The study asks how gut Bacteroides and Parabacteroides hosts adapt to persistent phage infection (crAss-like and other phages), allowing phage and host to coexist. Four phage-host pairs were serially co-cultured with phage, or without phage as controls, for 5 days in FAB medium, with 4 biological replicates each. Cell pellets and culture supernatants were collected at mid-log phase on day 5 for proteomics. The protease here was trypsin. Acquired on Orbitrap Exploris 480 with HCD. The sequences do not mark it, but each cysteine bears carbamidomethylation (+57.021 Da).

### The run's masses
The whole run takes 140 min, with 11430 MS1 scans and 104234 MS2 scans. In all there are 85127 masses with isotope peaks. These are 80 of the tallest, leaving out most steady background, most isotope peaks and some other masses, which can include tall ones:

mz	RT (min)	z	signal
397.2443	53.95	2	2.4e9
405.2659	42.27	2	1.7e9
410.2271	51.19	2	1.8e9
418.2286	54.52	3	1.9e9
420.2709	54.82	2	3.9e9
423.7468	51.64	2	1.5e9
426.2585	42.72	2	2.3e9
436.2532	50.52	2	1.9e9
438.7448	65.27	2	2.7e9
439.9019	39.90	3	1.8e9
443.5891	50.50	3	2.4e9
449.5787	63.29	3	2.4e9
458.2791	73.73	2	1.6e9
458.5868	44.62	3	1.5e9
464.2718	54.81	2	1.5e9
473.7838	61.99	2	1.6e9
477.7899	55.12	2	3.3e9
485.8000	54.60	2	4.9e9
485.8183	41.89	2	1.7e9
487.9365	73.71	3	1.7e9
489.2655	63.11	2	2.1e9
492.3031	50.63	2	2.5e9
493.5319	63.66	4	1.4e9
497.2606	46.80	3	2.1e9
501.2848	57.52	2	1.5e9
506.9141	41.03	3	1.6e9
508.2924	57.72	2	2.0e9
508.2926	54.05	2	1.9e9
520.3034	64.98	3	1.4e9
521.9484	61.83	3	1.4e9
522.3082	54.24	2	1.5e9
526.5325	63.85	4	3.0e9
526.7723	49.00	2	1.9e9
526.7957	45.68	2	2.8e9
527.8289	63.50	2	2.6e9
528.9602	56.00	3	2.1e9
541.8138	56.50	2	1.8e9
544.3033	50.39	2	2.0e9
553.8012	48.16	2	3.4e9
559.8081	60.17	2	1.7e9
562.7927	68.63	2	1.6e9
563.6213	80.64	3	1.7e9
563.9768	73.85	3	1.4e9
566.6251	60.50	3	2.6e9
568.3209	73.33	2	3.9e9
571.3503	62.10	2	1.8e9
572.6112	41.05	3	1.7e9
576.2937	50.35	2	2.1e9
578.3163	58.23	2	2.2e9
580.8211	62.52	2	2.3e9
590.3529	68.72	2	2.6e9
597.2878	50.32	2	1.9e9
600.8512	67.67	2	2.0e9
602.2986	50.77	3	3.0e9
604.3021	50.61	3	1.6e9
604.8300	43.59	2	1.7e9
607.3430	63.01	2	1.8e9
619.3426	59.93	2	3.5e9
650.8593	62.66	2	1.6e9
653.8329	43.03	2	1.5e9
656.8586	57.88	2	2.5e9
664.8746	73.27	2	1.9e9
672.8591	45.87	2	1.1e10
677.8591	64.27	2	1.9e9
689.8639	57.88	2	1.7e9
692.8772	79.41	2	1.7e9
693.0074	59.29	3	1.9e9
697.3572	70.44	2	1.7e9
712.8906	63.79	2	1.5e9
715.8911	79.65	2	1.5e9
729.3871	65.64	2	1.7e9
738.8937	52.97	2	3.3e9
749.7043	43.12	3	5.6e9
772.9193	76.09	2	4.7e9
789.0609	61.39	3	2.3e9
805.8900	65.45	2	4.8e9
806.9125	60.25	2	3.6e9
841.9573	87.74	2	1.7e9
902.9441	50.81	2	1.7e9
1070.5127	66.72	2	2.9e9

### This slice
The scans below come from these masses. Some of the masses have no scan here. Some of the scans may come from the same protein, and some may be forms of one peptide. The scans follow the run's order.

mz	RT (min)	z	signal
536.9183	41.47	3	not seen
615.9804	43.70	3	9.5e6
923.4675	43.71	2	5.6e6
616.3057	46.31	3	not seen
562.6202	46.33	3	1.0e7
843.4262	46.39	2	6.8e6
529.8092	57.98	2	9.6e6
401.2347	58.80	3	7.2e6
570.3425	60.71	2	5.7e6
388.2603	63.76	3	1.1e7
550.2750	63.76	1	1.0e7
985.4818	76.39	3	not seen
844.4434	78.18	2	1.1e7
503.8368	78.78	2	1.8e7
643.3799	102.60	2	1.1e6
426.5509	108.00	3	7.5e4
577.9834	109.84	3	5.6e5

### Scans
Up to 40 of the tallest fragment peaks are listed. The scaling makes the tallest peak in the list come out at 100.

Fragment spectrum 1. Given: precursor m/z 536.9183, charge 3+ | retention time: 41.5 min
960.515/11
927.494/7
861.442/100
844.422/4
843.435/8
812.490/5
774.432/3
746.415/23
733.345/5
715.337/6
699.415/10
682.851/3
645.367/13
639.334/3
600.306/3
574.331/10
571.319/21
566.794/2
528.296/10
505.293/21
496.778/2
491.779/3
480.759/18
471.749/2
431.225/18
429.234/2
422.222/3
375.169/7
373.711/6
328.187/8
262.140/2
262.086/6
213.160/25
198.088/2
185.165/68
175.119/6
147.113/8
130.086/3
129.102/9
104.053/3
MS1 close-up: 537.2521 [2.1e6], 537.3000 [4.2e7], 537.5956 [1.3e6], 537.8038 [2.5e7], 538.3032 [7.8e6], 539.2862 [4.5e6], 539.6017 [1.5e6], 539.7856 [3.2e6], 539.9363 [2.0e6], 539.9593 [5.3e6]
Fragment annotation:
104.053	imm M
129.102	y1-H2O
130.086	y1-NH3
147.113	y1
566.794	y10++
Leading candidate: ESMEALASKEQEEK (60%)
Another precursor seems to contribute: LVDTAGRVDK, 2+, precursor 537.30. Ions: b2 213.160, y2 262.140, b3 328.187, b4 429.234, y5 574.331, y6 645.367, y7 746.415, y8 861.442, b9 927.494, y9 960.515

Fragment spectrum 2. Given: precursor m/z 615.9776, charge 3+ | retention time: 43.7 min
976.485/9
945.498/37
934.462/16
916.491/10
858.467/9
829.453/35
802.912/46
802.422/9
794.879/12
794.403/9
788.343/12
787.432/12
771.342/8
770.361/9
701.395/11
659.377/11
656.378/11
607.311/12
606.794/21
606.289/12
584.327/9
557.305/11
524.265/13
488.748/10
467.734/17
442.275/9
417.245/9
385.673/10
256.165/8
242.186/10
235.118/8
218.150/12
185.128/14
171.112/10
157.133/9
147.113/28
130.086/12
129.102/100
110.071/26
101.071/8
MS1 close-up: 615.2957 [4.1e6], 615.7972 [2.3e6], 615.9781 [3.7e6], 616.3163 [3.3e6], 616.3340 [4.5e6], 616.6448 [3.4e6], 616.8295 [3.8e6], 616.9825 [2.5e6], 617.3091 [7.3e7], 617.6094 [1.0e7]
Fragment annotation:
101.071	imm Q
129.102	y1-H2O
130.086	y1-NH3
147.113	y1
385.673	b7-H2O++
417.245	y4
659.377	y6
787.432	y7
858.467	y8
945.498	y9
Leading candidate: NKDTNNTLSAQELAAQK (90%)
Another precursor seems to contribute: LAAM[Oxidation]GAQNAQLK, 2+, precursor 616.33. Ions: b2 185.128, b3 256.165, y6 701.395, y8 829.453, y9 976.485

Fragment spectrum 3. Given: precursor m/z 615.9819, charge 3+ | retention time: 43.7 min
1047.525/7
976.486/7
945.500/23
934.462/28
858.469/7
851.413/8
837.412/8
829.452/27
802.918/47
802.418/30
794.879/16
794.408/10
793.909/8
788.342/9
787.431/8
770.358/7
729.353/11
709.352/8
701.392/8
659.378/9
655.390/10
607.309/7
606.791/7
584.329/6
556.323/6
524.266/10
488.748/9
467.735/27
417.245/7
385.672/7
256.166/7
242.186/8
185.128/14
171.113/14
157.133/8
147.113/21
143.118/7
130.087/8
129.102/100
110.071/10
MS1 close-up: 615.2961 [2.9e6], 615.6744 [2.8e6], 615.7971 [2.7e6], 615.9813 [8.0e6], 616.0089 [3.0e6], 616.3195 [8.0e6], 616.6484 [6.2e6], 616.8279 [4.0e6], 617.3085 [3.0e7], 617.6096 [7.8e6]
Same precursor as scan 2 and at about the same time. Recurring here: that scan's y1, y4, y6, y7, y8 and y9.
Fragment annotation:
129.102	y1-H2O
130.087	y1-NH3
147.113	y1
385.672	b7-H2O++
417.245	y4
659.378	y6
787.431	y7
858.469	y8
945.500	y9
Leading candidate: NKDTNNTLSAQELAAQK (90%)
Another precursor seems to contribute: LAAM[Oxidation]GAQNAQLK, 2+, precursor 616.33. Ions: b2 185.128, b3 256.166, y6 701.392, y8 829.452, y9 976.486, y10 1047.525

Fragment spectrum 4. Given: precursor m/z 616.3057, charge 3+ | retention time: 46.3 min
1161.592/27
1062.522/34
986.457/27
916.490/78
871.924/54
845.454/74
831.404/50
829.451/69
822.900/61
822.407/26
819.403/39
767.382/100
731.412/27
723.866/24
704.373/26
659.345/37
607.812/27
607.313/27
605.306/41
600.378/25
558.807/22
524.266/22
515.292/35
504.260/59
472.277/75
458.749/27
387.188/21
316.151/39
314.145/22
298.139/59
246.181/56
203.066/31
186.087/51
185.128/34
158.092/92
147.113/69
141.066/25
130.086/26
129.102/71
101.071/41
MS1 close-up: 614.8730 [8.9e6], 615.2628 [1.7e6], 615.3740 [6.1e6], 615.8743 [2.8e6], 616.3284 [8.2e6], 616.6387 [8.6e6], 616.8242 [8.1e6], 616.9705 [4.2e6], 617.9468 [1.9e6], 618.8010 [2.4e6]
Fragment annotation:
101.071	imm Q
158.092	a2
186.087	b2
298.139	int. DVT-H2O
314.145	b3
316.151	int. DVT
504.260	y4
605.306	y5
659.345	y12++
704.373	y6
723.866	y13++
767.382	y14++
819.403	y7
822.407	y15-H2O++
822.900	y15-NH3++
831.404	y15++
1062.522	y9
1161.592	y10
Leading candidate: NAQSEGVVDKDVTPTMR (99%)

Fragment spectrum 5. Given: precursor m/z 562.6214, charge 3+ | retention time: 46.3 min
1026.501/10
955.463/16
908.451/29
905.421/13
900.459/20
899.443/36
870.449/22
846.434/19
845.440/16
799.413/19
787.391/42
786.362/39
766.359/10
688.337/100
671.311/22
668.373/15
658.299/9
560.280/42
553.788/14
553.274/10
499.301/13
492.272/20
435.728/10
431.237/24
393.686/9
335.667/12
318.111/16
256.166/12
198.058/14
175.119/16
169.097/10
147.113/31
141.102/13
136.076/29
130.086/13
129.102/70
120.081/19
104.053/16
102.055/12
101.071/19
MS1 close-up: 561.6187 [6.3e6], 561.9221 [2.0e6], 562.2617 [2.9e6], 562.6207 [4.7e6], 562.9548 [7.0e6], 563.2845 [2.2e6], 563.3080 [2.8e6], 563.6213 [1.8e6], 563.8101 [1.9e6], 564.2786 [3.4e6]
Fragment annotation:
101.071	imm Q
102.055	imm E
175.119	y1
335.667	y6-H2O++
393.686	b7++
431.237	y4
560.280	y5
658.299	b6
671.311	y6-NH3
688.337	y6
786.362	b7
899.443	b8
Leading candidate: AKEEAEQLVQEANAR (98%)
Another precursor seems to contribute: AALAMHAELAK, 2+, precursor 563.31. Ions: y1 147.113, b3 256.166, y6 668.373, y7 799.413, y8 870.449

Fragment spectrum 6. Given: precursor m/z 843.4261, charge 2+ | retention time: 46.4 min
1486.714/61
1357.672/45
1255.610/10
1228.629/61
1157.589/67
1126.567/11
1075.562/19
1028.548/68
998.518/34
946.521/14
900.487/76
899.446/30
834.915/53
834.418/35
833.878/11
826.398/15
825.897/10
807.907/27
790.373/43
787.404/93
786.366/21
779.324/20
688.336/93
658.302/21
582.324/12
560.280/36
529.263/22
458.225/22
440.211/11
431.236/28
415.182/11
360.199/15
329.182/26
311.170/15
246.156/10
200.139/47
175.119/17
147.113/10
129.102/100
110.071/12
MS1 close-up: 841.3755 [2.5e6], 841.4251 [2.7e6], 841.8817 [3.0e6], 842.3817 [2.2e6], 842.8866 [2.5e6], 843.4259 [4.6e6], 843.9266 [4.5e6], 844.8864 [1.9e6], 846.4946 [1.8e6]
The same neutral mass as scan 5, in a different charge state and at about the same time. The peaks in common include that scan's b6, b7, b8, y1, y4, y5 and y6.
Fragment annotation:
175.119	y1
200.139	b2
246.156	y2
311.170	b3-H2O
329.182	b3
360.199	y3
431.236	y4
440.211	b4-H2O
458.225	b4
529.263	b5
560.280	y5
658.302	b6
688.336	y6
786.366	b7
787.404	y7
807.907	y14++
834.418	precursor-H2O++
834.915	precursor-NH3++
899.446	b8
900.487	y8
998.518	b9
1028.548	y9
1126.567	b10
1157.589	y10
1228.629	y11
1255.610	b11
1357.672	y12
1486.714	y13
Leading candidate: AKEEAEQLVQEANAR (99%)

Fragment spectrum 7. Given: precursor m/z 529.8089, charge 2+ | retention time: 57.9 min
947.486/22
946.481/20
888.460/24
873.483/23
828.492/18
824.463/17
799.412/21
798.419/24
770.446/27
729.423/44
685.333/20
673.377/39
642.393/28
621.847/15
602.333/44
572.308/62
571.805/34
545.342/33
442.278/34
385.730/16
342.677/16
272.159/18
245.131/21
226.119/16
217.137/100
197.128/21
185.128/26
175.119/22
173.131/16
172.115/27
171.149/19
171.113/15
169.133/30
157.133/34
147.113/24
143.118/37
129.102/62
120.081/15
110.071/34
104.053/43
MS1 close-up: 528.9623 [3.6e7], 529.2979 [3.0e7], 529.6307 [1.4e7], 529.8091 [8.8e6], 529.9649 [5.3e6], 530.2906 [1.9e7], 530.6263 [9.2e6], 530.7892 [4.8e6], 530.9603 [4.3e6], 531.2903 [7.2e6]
Fragment annotation:
104.053	imm M
129.102	y1-H2O
147.113	y1
157.133	a2
185.128	b2
226.119	int. APG
272.159	b3
602.333	y6
673.377	y7
873.483	y9
Leading candidate: LASIAPGAMVK as its M+1 isotope (99%)

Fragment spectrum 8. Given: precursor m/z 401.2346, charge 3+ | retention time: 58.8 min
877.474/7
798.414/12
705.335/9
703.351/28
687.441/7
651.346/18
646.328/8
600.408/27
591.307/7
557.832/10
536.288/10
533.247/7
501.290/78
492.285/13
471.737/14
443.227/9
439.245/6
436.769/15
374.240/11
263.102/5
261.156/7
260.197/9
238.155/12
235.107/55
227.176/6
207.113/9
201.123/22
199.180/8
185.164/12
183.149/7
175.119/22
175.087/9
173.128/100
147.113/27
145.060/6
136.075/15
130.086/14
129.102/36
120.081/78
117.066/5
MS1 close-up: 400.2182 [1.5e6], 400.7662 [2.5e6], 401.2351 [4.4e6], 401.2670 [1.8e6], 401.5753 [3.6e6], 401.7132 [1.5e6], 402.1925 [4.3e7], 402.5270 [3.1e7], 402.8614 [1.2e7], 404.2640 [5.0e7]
Fragment annotation:
173.128	a2
175.119	y1
201.123	b2
436.769	y7++
492.285	y8-H2O++
501.290	y8++
557.832	y9++
Leading candidate: SLETIRDIVR (85%)

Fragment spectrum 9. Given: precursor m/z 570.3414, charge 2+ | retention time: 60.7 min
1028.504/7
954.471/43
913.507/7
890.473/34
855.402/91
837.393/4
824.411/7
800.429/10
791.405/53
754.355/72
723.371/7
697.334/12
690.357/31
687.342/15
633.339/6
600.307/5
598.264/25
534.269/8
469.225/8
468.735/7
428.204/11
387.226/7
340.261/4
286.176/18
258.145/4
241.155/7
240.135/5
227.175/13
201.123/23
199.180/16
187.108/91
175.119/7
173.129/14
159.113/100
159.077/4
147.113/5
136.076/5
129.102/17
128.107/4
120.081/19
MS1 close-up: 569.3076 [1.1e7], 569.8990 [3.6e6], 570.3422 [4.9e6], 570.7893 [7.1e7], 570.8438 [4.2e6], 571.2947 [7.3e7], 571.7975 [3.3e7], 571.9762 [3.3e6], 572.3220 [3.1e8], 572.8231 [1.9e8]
Fragment annotation:
129.102	y1-H2O
147.113	y1
187.108	y2-NH3
199.180	a2
227.175	b2
240.135	int. ISG-H2O
258.145	int. ISG
340.261	b3
600.307	y7
687.342	y8
800.429	y9
913.507	y10
Leading candidate: ILIISGPNAGGK (90%)
Another precursor seems to contribute: SVVTGVEM[Oxidation]FR, 2+, precursor 570.79. Ions: y1 175.119, b3 286.176, b4 387.226, y3 469.225, y4 598.264, y5 697.334, y6 754.355, y7 855.402, y8 954.471

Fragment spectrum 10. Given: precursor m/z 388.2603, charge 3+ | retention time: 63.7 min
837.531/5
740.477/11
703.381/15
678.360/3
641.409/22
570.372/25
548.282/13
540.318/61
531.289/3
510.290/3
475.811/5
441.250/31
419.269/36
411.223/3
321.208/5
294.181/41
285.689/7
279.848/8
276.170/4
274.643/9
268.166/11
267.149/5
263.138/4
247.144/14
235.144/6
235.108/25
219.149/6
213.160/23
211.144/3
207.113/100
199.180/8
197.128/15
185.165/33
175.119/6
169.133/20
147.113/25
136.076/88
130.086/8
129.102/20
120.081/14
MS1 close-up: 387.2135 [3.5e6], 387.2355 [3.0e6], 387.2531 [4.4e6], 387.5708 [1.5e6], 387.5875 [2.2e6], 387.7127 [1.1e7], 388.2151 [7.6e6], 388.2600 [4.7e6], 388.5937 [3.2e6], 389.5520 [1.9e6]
Fragment annotation:
175.119	y1
185.165	a2
213.160	b2
268.166	int. PVA
279.848	y8+++
285.689	y5++
321.208	y6++
419.269	y8++
475.811	y9++
570.372	y5
641.409	y6
740.477	y7
837.531	y8
Leading candidate: LVIPVAPGLKR (99%)

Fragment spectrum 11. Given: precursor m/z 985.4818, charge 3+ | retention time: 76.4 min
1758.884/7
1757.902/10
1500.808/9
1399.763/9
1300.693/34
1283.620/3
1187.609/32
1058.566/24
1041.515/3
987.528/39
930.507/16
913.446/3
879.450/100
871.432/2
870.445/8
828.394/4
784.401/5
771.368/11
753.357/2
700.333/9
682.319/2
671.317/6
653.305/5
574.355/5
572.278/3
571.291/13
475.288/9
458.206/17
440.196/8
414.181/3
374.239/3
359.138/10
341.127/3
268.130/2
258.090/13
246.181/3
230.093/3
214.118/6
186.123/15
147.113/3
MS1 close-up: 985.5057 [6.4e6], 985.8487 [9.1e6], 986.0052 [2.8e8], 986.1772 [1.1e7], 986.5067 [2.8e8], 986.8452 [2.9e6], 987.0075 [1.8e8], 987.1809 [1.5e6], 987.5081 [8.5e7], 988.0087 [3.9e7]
Fragment annotation: -
Leading candidate: none found
Part of the spectrum fits: NVPCTVIEAGPCVVTQVK, 2+, precursor 986.01. Ions: y1 147.113, b2 214.118, y2 246.181, y3 374.239, y4 475.288, y5 574.355, b6 671.317, b7 784.401, b8 913.446, y8 930.507, y9 987.528, y10 1058.566, y11 1187.609, y12 1300.693, y13 1399.763, y14 1500.808, y16 1757.902

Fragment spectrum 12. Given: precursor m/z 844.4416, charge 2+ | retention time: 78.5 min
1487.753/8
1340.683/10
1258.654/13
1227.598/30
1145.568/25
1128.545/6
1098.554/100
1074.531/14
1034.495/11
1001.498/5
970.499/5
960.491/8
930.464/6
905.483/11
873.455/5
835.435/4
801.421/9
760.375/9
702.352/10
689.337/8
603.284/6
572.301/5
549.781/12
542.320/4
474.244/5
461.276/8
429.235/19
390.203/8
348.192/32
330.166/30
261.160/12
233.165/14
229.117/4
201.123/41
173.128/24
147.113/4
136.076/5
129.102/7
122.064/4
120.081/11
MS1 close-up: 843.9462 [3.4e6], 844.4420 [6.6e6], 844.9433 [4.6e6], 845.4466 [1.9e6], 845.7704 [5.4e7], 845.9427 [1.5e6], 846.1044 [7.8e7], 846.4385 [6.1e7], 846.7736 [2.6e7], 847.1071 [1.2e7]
Fragment annotation:
120.081	imm F
173.128	a2
201.123	b2
229.117	int. EV
233.165	int. FI-CO
261.160	int. FI
348.192	b3
390.203	int. FIE
461.276	b4
474.244	y4
549.781	y10++
603.284	y5
702.352	y6
801.421	y7
835.435	precursor-H2O++
930.464	y8
1001.498	y9
1098.554	y10
1227.598	y11
1340.683	y12
1487.753	y13
Leading candidate: TVFIEPAEVVEANNR (90%)
Another precursor seems to contribute: SLEVIANSLAGFNHSK, 2+, precursor 843.94. Ions: y1 147.113, b3 330.166, b4 429.235, b5 542.320, y6 689.337, y7 760.375, y8 873.455, y9 960.491, y10 1074.531, y11 1145.568, y12 1258.654

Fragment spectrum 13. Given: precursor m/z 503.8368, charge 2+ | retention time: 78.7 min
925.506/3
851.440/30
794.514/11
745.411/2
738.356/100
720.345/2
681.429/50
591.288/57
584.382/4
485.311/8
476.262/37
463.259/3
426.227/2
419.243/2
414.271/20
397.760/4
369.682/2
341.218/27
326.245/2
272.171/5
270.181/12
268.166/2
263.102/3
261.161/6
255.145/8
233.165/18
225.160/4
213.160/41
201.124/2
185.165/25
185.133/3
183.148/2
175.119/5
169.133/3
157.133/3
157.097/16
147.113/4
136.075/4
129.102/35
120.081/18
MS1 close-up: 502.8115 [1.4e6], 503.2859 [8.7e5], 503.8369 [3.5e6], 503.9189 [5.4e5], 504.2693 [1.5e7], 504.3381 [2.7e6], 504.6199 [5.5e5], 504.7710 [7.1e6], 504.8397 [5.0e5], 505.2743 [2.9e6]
Relative to scan 10, the neutral mass is about 156.10 Da lighter. Shared peaks include scan 10's b2. Moved by the same mass, divided by the ion's charge: scan 10's y5 to 414.271 (y4 here), y6 to 485.311 (y5 here), y7 to 584.382 (y6 here), y8 to 681.429 (y7 here), y8++ to 341.218 (y7++ here).
Fragment annotation:
129.102	y1-H2O
147.113	y1
185.165	a2
213.160	b2
268.166	int. PVA
326.245	b3
341.218	y7++
397.760	y8++
414.271	y4
485.311	y5
584.382	y6
681.429	y7
794.514	y8
Leading candidate: LVIPVAPGLK (99%)
Another precursor seems to contribute: GVIFDGFPR, 2+, precursor 504.27. Ions: b2 157.097, y1 175.119, b3 270.181, y2 272.171, y3 419.243, y4 476.262, y5 591.288, y6 738.356, y7 851.440

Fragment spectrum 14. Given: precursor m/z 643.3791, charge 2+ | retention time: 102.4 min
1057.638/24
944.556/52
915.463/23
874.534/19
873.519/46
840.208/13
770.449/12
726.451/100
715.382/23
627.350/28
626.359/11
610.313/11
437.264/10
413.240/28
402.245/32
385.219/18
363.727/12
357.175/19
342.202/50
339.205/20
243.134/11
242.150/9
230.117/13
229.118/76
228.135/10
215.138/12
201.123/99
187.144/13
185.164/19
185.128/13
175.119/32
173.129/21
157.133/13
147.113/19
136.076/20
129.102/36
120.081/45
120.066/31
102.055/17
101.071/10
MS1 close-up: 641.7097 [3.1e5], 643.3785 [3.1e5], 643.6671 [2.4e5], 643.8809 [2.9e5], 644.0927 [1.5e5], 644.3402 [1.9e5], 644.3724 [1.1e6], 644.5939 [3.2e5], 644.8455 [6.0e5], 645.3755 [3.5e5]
Fragment annotation:
101.071	imm Q
120.081	imm F
129.102	y1-H2O
147.113	y1
157.133	int. LA-CO
185.128	int. LA
201.123	a2
229.118	b2
242.150	int. QL
339.205	int. PQL
342.202	b3
363.727	y6++
413.240	b4
437.264	y7++
726.451	y6
873.519	y7
944.556	y8
1057.638	y9
Leading candidate: DILAFPQLIQK (99%)

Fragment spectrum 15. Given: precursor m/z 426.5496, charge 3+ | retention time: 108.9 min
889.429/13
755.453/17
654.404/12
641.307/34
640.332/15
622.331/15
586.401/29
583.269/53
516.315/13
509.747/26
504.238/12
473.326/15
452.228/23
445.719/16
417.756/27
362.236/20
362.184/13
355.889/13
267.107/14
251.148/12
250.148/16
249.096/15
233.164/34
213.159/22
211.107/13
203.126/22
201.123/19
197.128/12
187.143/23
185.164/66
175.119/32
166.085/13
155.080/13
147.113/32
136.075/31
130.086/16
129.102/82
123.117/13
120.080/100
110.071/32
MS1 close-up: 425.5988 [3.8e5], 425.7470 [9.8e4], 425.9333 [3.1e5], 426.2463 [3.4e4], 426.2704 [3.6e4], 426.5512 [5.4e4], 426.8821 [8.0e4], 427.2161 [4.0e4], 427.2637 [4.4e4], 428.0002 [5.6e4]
Fragment annotation:
129.102	y1-H2O
130.086	y1-NH3
147.113	y1
251.148	b4++
445.719	y8++
452.228	b7++
504.238	y5
Leading candidate: KVCLCIENGGK (90%)

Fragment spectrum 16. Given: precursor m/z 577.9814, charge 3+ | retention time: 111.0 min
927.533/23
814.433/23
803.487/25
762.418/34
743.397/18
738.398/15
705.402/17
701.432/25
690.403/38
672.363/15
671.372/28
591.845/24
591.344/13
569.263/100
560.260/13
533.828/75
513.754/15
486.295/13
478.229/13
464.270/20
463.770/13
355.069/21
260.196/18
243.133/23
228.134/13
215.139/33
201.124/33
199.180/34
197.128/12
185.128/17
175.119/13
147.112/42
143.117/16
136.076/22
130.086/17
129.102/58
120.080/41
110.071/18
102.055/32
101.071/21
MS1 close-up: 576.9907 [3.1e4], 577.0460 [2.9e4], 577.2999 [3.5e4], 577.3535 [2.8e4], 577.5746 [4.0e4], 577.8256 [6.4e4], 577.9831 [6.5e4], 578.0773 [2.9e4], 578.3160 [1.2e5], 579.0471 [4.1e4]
Fragment annotation: -
Leading candidate: no confident match

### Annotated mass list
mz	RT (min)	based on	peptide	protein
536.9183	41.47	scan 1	ESMEALASKEQEEK (uncertain)	mutS2, if the peptide is right
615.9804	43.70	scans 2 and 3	NKDTNNTLSAQELAAQK	mutS2
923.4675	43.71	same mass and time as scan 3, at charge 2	NKDTNNTLSAQELAAQK	mutS2
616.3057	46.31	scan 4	NAQSEGVVDKDVTPTMR	mutS2
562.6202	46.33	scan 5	AKEEAEQLVQEANAR	mutS2
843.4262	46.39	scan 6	AKEEAEQLVQEANAR	mutS2
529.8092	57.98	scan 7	LASIAPGAMVK as its M+1 isotope	mutS2
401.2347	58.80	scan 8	SLETIRDIVR	mutS2
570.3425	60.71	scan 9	ILIISGPNAGGK	mutS2
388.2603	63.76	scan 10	LVIPVAPGLKR	mutS2
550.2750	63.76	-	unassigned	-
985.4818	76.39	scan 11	unassigned	-
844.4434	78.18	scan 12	TVFIEPAEVVEANNR	mutS2
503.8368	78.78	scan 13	LVIPVAPGLK	mutS2
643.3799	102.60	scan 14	DILAFPQLIQK	mutS2
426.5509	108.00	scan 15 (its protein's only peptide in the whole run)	KVCLCIENGGK	BT-3987-like N-terminal domain-containing protein (A0A679HI14) (rests on one peptide)
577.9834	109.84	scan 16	unassigned	-

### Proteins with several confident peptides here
- Scans 2, 3, 4, 5, 6, 7, 8, 9, 10, 12, 13 and 14: 10 peptides of Endonuclease MutS2 (mutS2, A0A3E4KXJ0, Bacteroides intestinalis). These scans cover residues 98-107, 130-140, 183-199, 203-213, 228-242, 342-353, 584-598, 661-677 and 685-695 of its 841 residues. Scan 1 may belong here too.